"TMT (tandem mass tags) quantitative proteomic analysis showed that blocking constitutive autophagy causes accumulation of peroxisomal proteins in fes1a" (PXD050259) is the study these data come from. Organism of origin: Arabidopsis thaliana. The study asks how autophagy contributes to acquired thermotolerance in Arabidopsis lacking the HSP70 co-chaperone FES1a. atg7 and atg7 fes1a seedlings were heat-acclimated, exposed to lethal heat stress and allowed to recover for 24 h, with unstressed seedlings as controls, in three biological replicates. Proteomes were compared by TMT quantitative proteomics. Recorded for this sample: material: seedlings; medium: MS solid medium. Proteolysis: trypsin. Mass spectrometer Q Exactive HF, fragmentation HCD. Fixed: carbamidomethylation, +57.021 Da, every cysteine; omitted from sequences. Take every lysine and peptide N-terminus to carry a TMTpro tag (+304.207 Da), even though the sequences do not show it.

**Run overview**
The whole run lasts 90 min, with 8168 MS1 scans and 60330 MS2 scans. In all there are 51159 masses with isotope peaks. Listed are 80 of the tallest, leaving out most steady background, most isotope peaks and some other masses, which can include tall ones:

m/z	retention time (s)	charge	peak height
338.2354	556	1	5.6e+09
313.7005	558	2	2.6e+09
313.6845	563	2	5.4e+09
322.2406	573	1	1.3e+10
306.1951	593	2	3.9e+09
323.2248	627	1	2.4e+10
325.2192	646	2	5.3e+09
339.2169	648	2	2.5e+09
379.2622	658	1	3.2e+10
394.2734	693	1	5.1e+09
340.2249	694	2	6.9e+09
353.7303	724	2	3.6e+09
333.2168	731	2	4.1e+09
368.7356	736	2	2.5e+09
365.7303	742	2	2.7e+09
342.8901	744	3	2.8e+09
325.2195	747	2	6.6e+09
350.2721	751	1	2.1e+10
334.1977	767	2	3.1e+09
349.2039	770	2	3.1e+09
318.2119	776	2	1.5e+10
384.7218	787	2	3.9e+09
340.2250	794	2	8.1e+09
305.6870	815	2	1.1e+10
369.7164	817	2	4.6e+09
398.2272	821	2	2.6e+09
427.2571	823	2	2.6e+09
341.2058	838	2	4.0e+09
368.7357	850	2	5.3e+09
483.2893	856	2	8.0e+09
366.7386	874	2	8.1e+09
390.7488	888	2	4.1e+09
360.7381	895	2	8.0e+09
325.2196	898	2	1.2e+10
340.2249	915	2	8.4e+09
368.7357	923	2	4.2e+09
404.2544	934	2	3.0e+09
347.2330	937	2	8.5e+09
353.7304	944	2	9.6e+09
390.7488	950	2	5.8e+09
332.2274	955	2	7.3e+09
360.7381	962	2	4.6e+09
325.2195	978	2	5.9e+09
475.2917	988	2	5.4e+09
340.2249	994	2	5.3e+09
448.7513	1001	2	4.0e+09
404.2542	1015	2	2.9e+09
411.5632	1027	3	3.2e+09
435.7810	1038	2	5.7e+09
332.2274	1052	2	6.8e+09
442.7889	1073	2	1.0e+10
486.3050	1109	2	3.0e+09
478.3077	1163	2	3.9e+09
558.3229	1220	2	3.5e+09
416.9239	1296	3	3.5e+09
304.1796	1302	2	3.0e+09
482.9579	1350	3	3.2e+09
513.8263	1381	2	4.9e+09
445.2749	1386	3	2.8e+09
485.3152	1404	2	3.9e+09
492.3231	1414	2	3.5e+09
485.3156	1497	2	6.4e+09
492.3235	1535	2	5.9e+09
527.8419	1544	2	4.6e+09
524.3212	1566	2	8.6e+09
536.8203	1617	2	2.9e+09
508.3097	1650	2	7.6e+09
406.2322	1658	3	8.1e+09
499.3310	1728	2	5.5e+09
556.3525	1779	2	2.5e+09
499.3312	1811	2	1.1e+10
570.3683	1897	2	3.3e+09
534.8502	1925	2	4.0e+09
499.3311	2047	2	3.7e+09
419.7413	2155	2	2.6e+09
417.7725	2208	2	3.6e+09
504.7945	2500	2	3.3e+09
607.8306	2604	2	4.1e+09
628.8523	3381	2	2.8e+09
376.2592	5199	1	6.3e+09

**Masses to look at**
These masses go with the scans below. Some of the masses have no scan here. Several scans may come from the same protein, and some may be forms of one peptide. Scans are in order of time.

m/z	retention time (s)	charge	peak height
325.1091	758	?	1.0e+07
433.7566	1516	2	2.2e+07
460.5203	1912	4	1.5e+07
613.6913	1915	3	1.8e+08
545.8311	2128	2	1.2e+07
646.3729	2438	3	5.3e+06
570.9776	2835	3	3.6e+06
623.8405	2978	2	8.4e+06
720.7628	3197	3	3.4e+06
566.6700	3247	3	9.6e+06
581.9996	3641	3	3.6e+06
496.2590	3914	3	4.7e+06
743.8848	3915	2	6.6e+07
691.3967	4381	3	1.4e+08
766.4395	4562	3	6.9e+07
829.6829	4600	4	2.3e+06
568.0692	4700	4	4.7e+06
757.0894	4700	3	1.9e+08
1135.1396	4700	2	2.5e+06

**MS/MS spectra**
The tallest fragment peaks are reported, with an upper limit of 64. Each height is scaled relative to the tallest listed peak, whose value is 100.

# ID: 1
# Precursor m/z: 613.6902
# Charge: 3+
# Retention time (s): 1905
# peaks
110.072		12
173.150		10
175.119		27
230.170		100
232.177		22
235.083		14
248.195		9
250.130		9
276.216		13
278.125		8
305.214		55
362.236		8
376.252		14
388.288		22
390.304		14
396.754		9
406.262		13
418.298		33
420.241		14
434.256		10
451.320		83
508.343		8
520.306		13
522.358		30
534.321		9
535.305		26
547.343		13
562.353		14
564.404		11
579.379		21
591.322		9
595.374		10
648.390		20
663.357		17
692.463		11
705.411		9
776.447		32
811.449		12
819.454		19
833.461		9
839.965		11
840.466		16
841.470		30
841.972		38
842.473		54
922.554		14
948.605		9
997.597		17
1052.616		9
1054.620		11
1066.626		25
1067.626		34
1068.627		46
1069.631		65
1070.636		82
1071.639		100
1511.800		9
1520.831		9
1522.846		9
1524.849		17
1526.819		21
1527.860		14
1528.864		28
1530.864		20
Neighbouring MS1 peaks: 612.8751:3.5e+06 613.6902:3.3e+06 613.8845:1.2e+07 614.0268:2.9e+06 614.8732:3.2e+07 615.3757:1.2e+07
Ion assignments:
y1 +R 175.119
y4++ +QGK 396.754
b1 +L 418.298
b2 +E 547.343
b4 +GT 705.411
b5 +N 819.454
a1 390.304
intact tag 305.214
Interpretation: LEGTNVEQGKR
Assignment confidence: 90%
From: Succinate--CoA ligase [ADP-forming] subunit beta, mitochondrial (At2g20420, O82662)

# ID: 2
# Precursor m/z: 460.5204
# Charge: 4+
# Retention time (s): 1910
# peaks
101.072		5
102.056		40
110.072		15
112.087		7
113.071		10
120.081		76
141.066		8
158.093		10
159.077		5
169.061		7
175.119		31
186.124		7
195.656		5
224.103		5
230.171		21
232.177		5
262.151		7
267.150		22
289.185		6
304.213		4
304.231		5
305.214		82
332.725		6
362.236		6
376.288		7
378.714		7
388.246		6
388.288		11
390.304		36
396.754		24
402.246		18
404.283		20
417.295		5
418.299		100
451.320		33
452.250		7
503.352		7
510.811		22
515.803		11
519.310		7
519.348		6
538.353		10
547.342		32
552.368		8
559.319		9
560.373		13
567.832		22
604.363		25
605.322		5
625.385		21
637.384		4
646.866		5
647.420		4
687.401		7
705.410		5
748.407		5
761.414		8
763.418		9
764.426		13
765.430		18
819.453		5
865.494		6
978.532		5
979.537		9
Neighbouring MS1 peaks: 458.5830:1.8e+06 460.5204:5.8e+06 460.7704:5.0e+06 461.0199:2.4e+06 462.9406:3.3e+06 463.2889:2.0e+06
The same neutral mass as scan 1, at another charge and at about the same time. The peaks in common include that scan's b1, b2, b4, b5, y1 and y4++.
Ion assignments:
y1 +R 175.119
y2++ +K 304.213
y3++ +G 332.725
y4++ +Q 396.754
y6++ +VE 510.811
y7++ +N 567.832
y9++ +GT 646.866
b1 +L 418.299
b2 +E 547.342
b3 +G 604.363
b4 +T 705.410
b5 +N 819.453
y1-NH3 158.093
y3-NH3 647.420
y7-NH3++ 559.319
b4-H2O 687.401
a1 390.304
a2 519.348
Imm-Q 101.072
Imm-E 102.056
Imm-R-NH3 112.087
intact tag 305.214
Interpretation: LEGTNVEQGKR
Assignment confidence: 99%
From: Succinate--CoA ligase [ADP-forming] subunit beta, mitochondrial (At2g20420, O82662)

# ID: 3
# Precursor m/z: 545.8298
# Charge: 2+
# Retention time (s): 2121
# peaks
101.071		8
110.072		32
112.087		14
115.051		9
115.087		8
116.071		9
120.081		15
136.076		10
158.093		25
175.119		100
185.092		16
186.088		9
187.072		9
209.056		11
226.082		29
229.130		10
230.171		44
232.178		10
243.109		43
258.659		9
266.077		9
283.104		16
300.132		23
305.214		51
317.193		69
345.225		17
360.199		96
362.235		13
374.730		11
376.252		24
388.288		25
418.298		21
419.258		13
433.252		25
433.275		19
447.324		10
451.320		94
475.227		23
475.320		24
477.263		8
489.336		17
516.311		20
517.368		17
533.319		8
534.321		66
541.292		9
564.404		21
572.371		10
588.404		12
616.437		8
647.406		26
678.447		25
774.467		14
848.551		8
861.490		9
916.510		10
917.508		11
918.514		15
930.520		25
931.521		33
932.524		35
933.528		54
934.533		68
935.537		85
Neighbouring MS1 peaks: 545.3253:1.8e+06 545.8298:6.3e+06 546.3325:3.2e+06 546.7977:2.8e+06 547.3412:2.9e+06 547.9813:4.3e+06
Ion assignments:
y1 +R 175.119
y3 +AA 317.193
b1 +A 376.252
b2 +L 489.336
b3 +V 588.404
b5 +AD 774.467
y1-NH3 158.093
y2-NH3 229.130
Imm-R-NH3 112.087
intact tag 305.214
Interpretation: ALVADAAR
Assignment confidence: 98%
From: DExH-box ATP-dependent RNA helicase DExH14 (BRR2C, Q9FNQ1)

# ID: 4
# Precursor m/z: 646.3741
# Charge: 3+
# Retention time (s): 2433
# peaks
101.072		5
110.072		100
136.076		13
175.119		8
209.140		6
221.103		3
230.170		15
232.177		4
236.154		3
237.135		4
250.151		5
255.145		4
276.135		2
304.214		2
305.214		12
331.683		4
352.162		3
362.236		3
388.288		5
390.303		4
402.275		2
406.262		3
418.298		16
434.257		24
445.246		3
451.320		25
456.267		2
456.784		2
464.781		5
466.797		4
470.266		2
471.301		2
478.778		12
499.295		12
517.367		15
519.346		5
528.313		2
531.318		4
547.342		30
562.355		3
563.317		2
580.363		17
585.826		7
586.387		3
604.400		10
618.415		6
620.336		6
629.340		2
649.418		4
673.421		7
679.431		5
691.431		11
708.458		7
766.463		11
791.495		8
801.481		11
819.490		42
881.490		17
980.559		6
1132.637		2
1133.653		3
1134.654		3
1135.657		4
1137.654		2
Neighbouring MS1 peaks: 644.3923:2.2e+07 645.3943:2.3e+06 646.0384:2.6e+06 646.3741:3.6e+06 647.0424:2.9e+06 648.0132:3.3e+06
Ion assignments:
y1 +K 451.320
y2 +E 580.363
y3 +V 679.431
y4 +S 766.463
y5 +D 881.490
y6 +V 980.559
b1 +L 418.298
b2 +V 517.367
b3 +S 604.400
b4 +S 691.431
b5 +Q 819.490
b6++ +H 478.778
b7++ +V 528.313
b8++ +D 585.826
b9++ +S 629.340
y2-H2O 562.355
b3-H2O 586.387
b4-H2O 673.421
b5-H2O 801.481
b6-NH3++ 470.266
b9-H2O++ 620.336
a1 390.303
a5 791.495
int(HV-CO) 209.140
int(HV) 237.135
int(HVD) 352.162
Imm-Q 101.072
Imm-H 110.072
intact tag 305.214
Interpretation: LVSSQHVDSVEK via the M+1 peak
Assignment confidence: 99%
From: Glutathione gamma-glutamylcysteinyltransferase 1 (PCS1, Q9S7Z3)

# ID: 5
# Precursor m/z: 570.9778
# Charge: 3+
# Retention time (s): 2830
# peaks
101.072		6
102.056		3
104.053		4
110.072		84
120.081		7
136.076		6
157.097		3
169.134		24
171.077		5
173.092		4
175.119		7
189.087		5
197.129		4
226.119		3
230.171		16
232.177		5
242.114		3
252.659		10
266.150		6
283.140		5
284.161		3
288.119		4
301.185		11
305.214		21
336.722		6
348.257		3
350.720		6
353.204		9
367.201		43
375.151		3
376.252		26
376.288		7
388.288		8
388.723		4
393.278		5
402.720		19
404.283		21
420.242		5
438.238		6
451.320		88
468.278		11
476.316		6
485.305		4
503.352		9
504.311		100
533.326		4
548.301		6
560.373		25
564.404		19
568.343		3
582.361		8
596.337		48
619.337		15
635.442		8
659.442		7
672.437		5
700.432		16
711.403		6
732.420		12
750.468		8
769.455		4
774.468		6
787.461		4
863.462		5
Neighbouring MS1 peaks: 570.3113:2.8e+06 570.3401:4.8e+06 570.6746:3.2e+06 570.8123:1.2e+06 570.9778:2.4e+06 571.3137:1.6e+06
Ion assignments:
y1 +K 451.320
y2 +M 582.361
y3 +E 711.403
b1 +D 420.242
b2 +Q 548.301
b3 +A 619.337
b4 +L 732.420
b5 +M 863.462
Imm-Q 101.072
Imm-E 102.056
Imm-M 104.053
Imm-H 110.072
intact tag 305.214
Interpretation: DQALMHEMK
Assignment confidence: 99%
From: Glutathione gamma-glutamylcysteinyltransferase 1 (PCS1, Q9S7Z3)

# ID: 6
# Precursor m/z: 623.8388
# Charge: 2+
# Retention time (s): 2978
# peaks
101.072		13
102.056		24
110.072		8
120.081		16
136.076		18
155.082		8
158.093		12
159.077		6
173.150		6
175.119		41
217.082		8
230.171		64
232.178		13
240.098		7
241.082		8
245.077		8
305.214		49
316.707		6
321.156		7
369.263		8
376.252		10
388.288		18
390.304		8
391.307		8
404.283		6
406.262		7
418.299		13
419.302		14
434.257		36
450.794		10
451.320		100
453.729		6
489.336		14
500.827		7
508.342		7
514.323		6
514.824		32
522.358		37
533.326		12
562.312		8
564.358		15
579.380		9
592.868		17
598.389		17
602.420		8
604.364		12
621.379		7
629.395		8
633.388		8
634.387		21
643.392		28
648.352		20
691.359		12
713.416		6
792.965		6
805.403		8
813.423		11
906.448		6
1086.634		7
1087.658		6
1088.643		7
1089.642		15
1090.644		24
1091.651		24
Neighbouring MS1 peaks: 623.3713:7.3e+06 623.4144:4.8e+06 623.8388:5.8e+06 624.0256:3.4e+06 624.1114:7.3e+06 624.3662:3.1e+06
Ion assignments:
y1 +R 175.119
y7 813.423
b1 +E 434.257
b2 +V 533.326
b3 +A 604.364
y1-NH3 158.093
y2-NH3 321.156
a1 406.262
Imm-E 102.056
Imm-F 120.081
Imm-Y 136.076
intact tag 305.214
Interpretation: EVAFSAYR
Assignment confidence: 98%
From: DExH-box ATP-dependent RNA helicase DExH14 (BRR2C, Q9FNQ1)

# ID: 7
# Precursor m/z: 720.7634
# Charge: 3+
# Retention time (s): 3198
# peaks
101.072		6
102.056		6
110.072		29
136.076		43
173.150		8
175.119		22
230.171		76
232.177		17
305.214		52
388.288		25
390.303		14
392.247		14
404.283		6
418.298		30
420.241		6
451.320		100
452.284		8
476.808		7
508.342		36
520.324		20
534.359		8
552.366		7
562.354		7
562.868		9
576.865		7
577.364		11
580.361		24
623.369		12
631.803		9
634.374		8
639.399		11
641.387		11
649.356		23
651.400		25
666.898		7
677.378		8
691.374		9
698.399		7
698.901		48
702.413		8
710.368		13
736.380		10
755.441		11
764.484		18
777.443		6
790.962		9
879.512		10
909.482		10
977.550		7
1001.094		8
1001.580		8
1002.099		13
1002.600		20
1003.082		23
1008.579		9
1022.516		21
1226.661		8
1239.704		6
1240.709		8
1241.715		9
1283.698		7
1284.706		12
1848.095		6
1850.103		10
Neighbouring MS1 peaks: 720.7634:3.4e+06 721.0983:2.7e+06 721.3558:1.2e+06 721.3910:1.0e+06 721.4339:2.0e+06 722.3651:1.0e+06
Ion assignments:
y1 +K 451.320
y2 +E 580.361
y3 +A 651.400
y4 +L 764.484
y5 +D 879.512
b4++ 476.808
b5++ +S 520.324
b6++ +I 576.865
b7++ +E 641.387
b8++ +D 698.901
b9++ +L 755.441
b10++ +A 790.962
y2-H2O 562.354
y3-NH3 634.374
Imm-E 102.056
intact tag 305.214
Interpretation: KGGTSIEDLAEK
Assignment confidence: 99%
From: Succinate--CoA ligase [ADP-forming] subunit beta, mitochondrial (At2g20420, O82662)

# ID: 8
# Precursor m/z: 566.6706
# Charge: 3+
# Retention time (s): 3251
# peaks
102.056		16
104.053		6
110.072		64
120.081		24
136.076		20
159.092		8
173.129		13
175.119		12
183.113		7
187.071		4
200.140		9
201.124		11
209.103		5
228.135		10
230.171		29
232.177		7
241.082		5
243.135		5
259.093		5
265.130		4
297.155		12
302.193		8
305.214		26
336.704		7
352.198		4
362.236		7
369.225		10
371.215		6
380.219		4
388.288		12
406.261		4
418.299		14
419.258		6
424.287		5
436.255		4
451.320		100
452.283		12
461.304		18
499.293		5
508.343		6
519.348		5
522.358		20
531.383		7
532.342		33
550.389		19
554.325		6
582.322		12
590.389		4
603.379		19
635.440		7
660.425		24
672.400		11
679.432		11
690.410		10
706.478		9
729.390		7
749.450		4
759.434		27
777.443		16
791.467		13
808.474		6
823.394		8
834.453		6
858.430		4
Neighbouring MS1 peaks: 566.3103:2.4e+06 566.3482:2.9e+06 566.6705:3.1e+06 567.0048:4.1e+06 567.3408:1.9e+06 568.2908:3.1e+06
Ion assignments:
y1 +K 451.320
y2 +V 550.389
y3 +E 679.432
y4 +E 808.474
b1 +G 362.236
b2 +V 461.304
b3 +A 532.342
b4 +A 603.379
b5 +S 690.410
b6 +S 777.443
b5-H2O 672.400
b6-H2O 759.434
a6 749.450
Imm-E 102.056
intact tag 305.214
Interpretation: GVAASSLEEVK
Assignment confidence: 99%
From: Succinate--CoA ligase [ADP-forming] subunit beta, mitochondrial (At2g20420, O82662)

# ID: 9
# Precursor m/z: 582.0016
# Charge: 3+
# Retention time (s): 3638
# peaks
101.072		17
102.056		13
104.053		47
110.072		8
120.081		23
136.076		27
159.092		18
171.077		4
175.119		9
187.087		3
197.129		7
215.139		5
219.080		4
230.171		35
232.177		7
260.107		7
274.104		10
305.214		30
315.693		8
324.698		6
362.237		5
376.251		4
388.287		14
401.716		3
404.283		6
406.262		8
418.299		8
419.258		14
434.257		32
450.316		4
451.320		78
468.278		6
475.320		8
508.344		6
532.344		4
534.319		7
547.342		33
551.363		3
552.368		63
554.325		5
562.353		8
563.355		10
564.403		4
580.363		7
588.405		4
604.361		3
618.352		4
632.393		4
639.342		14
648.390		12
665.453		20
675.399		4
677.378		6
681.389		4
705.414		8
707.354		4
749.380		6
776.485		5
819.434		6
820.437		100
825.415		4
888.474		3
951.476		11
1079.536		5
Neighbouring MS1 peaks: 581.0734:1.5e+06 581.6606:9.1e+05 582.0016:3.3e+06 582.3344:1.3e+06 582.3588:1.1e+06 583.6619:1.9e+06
Ion assignments:
y1 +K 451.320
y2 +T 552.368
y3 +L 665.453
b1 +E 434.257
b2 +L 547.342
b3 +T 648.390
b4 +G 705.414
b5 +D 820.437
b6 +M 951.476
b7 +Q 1079.536
y4-NH3 776.485
a1 406.262
int(LT-H2O) 197.129
int(LT) 215.139
int(MQ) 260.107
int(TGD) 274.104
Imm-Q 101.072
Imm-E 102.056
Imm-M 104.053
intact tag 305.214
Interpretation: ELTGDMQLTK
Assignment confidence: 99%
From: DExH-box ATP-dependent RNA helicase DExH14 (BRR2C, Q9FNQ1)

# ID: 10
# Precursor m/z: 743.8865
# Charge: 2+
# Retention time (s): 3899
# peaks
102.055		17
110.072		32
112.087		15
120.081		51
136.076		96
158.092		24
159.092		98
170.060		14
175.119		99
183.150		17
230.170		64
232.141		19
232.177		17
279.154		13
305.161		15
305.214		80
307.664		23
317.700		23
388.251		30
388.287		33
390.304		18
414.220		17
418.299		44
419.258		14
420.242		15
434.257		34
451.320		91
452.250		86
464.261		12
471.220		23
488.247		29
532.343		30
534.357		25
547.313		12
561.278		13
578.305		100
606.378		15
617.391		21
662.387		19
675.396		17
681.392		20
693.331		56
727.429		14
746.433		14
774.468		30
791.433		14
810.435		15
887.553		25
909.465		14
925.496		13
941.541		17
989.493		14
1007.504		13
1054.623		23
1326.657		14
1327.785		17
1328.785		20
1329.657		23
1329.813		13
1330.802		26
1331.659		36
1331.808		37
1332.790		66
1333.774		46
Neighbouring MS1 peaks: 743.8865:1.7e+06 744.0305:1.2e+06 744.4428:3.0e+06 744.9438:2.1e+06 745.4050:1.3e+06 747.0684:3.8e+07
Ion assignments:
y1 +R 175.119
y4 +AAF 464.261
y5 +N 578.305
y6 +D 693.331
b1 +L 418.299
b2 +N 532.343
b5 +FDD 909.465
y1-NH3 158.092
y2-NH3 305.161
y5-NH3 561.278
b3-NH3 662.387
a1 390.304
Imm-R-NH3 112.087
Imm-F 120.081
intact tag 305.214
Interpretation: LNFDDNAAFR
Assignment confidence: 99%
From: Succinate--CoA ligase [ADP-forming] subunit beta, mitochondrial (At2g20420, O82662)
Another precursor seems to contribute: EIAGVIIPSER [z=2] - y4 488.247, b4 675.396, b5 774.468, b6 887.553, y9 941.541, y10 1054.623

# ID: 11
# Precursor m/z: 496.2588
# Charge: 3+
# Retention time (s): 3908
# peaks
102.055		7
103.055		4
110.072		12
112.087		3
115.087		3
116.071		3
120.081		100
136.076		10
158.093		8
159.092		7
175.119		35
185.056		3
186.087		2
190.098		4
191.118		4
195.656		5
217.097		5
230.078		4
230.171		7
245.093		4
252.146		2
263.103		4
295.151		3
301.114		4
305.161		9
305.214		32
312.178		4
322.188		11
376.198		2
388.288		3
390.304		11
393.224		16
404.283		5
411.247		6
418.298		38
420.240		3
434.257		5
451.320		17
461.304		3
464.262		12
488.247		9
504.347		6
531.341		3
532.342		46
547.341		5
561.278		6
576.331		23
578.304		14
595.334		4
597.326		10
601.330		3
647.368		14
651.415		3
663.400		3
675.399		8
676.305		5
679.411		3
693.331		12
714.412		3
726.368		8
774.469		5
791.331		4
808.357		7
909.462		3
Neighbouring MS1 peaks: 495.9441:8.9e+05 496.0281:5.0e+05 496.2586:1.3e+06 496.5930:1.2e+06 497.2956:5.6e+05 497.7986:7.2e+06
The same neutral mass as scan 10, in a different charge state and at about the same time. The peaks in common include that scan's b1, b2, b5, y1, y4, y5 and y6.
Ion assignments:
y1 +R 175.119
y2 +F 322.188
y3 +A 393.224
y4 +A 464.262
y5 +N 578.304
y6 +D 693.331
y7 +D 808.357
b1 +L 418.298
b2 +N 532.342
b3 +F 679.411
b5 +DD 909.462
y1-NH3 158.093
y2-NH3 305.161
y3-NH3 376.198
y5-NH3 561.278
y6-NH3 676.305
y7-NH3 791.331
a1 390.304
a2 504.347
a3 651.415
int(NA) 186.087
int(DN) 230.078
int(FD) 263.103
int(DNA) 301.114
Imm-R-NH3 112.087
Imm-F 120.081
intact tag 305.214
Interpretation: LNFDDNAAFR
Assignment confidence: 99%
From: Succinate--CoA ligase [ADP-forming] subunit beta, mitochondrial (At2g20420, O82662)
Another precursor seems to contribute: EIAGVIIPSER [z=3] - y4 488.247, b2 547.341, y5 601.330, b4 675.399, y6 714.412, b5 774.469

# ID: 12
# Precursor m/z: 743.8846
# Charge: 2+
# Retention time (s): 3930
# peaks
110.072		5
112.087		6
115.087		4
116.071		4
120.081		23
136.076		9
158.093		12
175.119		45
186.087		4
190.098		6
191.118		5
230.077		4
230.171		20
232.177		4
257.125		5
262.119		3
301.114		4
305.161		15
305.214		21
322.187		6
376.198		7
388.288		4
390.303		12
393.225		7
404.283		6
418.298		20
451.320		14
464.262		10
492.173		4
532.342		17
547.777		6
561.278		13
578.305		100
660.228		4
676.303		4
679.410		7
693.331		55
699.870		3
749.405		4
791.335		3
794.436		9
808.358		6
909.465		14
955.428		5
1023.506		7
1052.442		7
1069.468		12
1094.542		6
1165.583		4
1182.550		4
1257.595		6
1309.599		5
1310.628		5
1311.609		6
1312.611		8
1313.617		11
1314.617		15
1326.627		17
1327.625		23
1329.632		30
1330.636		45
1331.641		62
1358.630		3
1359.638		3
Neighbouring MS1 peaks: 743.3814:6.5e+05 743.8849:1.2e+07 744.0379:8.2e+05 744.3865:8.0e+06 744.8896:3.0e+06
The same neutral mass as scan 11, in a different charge state and at about the same time. Recurring here: that scan's b5, y1, y2, y3, y4, y5, y6 and y7.
Ion assignments:
y1 +R 175.119
y2 +F 322.187
y3 +A 393.225
y4 +A 464.262
y5 +N 578.305
y6 +D 693.331
y7 +D 808.358
y8 +F 955.428
y9 +N 1069.468
b1 +L 418.298
b2 +N 532.342
b3 +F 679.410
b4 +D 794.436
b5 +D 909.465
b6 +N 1023.506
b7 +A 1094.542
b8 +A 1165.583
y1-NH3 158.093
y2-NH3 305.161
y3-NH3 376.198
y5-NH3 561.278
y6-NH3 676.303
y7-NH3 791.335
y9-NH3 1052.442
a1 390.303
int(NA) 186.087
int(DN) 230.077
int(NAA) 257.125
int(NF) 262.119
int(DNA) 301.114
int(NFDD) 492.173
Imm-R-NH3 112.087
Imm-F 120.081
intact tag 305.214
Interpretation: LNFDDNAAFR
Assignment confidence: 99%
From: Succinate--CoA ligase [ADP-forming] subunit beta, mitochondrial (At2g20420, O82662)

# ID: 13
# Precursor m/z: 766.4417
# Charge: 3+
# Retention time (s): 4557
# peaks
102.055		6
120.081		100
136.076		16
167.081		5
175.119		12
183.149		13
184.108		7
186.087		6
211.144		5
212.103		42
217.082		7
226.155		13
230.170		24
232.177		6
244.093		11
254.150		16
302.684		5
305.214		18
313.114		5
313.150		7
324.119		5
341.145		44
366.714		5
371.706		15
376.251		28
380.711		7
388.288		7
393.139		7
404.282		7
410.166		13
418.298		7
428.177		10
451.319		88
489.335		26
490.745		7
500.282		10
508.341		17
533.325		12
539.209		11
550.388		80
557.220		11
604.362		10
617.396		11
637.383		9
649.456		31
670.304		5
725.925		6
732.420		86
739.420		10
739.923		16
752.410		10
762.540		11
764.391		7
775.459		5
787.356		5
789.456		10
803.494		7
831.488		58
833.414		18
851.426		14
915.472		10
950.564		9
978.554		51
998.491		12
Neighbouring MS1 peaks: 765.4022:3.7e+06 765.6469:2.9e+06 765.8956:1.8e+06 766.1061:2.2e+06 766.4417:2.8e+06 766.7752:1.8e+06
Ion assignments:
y1 +K 451.319
y2 +V 550.388
y3 +V 649.456
y4 +L 762.540
b1 +A 376.251
b2 +I 489.335
b3 +Q 617.396
b4 +D 732.420
b5 +V 831.488
b6 +F 978.554
a5 803.494
a6 950.564
int(PN-CO) 184.108
int(PN) 212.103
int(ES) 217.082
int(QD) 244.093
int(PNE) 341.145
int(PNES) 428.177
int(PNESE) 557.220
int(PNESEL) 670.304
Imm-E 102.055
Imm-F 120.081
intact tag 305.214
Interpretation: AIQDVFPNESELVVK via the M+1 peak
Assignment confidence: 98%
From: Succinate--CoA ligase [ADP-forming] subunit beta, mitochondrial (At2g20420, O82662)

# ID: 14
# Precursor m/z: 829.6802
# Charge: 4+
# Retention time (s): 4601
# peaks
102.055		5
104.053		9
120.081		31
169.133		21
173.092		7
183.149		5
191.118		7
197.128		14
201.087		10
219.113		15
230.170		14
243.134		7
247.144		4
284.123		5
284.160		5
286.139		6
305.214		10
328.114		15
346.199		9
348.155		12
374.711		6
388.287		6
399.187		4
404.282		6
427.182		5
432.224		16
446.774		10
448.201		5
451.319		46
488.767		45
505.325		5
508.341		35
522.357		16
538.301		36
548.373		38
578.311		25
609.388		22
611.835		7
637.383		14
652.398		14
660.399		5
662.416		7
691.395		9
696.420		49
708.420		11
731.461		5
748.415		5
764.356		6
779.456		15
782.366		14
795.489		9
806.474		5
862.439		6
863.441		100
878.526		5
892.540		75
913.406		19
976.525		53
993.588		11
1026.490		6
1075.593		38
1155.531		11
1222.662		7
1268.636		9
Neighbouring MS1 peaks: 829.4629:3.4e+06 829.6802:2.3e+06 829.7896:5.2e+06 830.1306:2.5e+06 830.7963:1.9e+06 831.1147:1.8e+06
Ion assignments:
y1 +K 451.319
y2 +A 522.357
y3 +D 637.383
y4 +A 708.420
y5 +A 779.456
y6 +V 878.526
b4 782.366
b5 +M 913.406
b6 +L 1026.490
b7 +E 1155.531
y2-NH3 505.325
y4-NH3 691.395
y4-NH3++ 346.199
b4-H2O 764.356
Imm-E 102.055
Imm-M 104.053
intact tag 305.214
Interpretation: TDCTMLEIN[Deamidated]PLAETSTNQLVAADAK
Assignment confidence: 35%
Lower-ranked matches: TDCTMLEINPLAETSTN[Deamidated]QLVAADAK - 35%; TDCTMLEINPLAETSTNQLVAADAK via the M+1 peak - 10%; TDCTMLEINPLAETSTNQ[Deamidated]LVAADAK - 10%
From: Succinate--CoA ligase [ADP-forming] subunit beta, mitochondrial (At2g20420, O82662)

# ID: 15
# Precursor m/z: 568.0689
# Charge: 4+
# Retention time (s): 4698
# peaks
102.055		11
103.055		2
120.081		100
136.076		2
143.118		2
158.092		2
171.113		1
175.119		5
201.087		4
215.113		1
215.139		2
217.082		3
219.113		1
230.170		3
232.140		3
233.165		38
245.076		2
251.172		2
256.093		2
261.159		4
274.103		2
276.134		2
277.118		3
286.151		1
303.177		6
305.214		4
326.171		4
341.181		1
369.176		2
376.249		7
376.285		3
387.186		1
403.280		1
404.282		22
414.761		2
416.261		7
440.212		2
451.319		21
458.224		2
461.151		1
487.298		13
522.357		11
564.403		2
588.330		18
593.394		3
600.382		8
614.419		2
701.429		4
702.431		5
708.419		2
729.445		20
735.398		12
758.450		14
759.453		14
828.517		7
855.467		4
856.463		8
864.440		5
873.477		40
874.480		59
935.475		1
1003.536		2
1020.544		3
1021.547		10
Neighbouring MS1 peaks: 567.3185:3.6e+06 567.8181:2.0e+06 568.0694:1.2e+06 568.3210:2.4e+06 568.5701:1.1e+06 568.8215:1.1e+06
Ion assignments:
y1 +K 451.319
y2 +A 522.357
y3 +A 593.394
y4 +D 708.419
b1 +V 404.282
b3 +PI 614.419
b4 +D 729.445
b5 +V 828.517
a1 376.285
int(FAG) 276.134
int(PID) 326.171
int(GITD) 387.186
int(TDED) 461.151
Imm-E 102.055
Imm-F 120.081
intact tag 305.214
Interpretation: VPIDVFAGITDEDAAK
Assignment confidence: 99%
From: Succinate--CoA ligase [ADP-forming] subunit beta, mitochondrial (At2g20420, O82662)

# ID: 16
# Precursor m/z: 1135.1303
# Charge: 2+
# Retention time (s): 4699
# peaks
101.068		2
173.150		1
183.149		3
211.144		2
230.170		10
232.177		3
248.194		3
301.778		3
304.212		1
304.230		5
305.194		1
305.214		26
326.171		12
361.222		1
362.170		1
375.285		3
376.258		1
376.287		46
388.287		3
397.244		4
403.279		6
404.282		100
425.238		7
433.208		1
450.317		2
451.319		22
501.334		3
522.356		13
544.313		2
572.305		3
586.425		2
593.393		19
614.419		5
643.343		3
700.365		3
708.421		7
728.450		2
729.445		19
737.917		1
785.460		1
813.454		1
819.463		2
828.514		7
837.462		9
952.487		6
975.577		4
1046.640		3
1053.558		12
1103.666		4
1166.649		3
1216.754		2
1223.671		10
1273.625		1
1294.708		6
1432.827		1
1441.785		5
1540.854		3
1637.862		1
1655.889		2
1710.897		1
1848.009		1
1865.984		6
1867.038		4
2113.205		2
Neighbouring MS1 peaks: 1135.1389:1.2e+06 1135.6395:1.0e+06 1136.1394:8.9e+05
The same neutral mass as scan 15, at another charge and at about the same time. The peaks in common include that scan's b1, b3, b4, b5, y1, y2, y3 and y4.
Ion assignments:
y1 +K 451.319
y2 +A 522.356
y3 +A 593.393
y4 +D 708.421
y5 +E 837.462
y6 +D 952.487
y15 1865.984
b1 +V 404.282
b2 +P 501.334
b3 +I 614.419
b4 +D 729.445
b5 +V 828.514
b6 +F 975.577
a1 376.287
a3 586.425
int(PI-CO) 183.149
int(PI) 211.144
int(PID) 326.171
int(DVF) 362.170
int(PIDV) 425.238
int(DVFA) 433.208
int(PIDVF) 572.305
int(PIDVFA) 643.343
intact tag 305.214
Interpretation: VPIDVFAGITDEDAAK
Assignment confidence: 99%
From: Succinate--CoA ligase [ADP-forming] subunit beta, mitochondrial (At2g20420, O82662)

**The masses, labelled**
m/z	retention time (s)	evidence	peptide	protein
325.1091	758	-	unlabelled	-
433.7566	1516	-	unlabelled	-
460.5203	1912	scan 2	LEGTNVEQGKR	At2g20420
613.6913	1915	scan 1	LEGTNVEQGKR	At2g20420
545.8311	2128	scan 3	ALVADAAR	BRR2C
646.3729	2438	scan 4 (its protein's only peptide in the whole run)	LVSSQHVDSVEK via the M+1 peak	PCS1 (rests on one peptide)
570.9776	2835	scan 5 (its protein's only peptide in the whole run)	DQALMHEMK	PCS1 (rests on one peptide)
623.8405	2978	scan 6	EVAFSAYR	BRR2C
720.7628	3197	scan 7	KGGTSIEDLAEK	At2g20420
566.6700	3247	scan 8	GVAASSLEEVK	At2g20420
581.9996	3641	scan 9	ELTGDMQLTK	BRR2C
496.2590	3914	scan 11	LNFDDNAAFR	At2g20420
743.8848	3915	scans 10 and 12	LNFDDNAAFR	At2g20420
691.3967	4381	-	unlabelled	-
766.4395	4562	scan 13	AIQDVFPNESELVVK via the M+1 peak	At2g20420
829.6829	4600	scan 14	TDCTMLEIN[Deamidated]PLAETSTNQLVAADAK (uncertain)	At2g20420
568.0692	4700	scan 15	VPIDVFAGITDEDAAK	At2g20420
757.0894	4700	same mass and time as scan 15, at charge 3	VPIDVFAGITDEDAAK	At2g20420
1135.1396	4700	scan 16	VPIDVFAGITDEDAAK	At2g20420

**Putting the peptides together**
- Scans 1, 2, 7, 8, 10, 11, 12, 13, 14, 15 and 16: 7 peptides of Succinate--CoA ligase [ADP-forming] subunit beta, mitochondrial (At2g20420, O82662). These scans cover residues 48-58, 60-74, 162-173, 181-196, 225-259 and 383-393 of its 421 residues.
- Scans 3, 6 and 9: 3 peptides of DExH-box ATP-dependent RNA helicase DExH14 (BRR2C, Q9FNQ1). These scans cover residues 159-166, 594-603 and 982-989 of its 2157 residues.
- Scans 4 and 5: 2 peptides of Glutathione gamma-glutamylcysteinyltransferase 1 (PCS1, Q9S7Z3). These scans cover residues 250-261 and 434-442 of its 485 residues.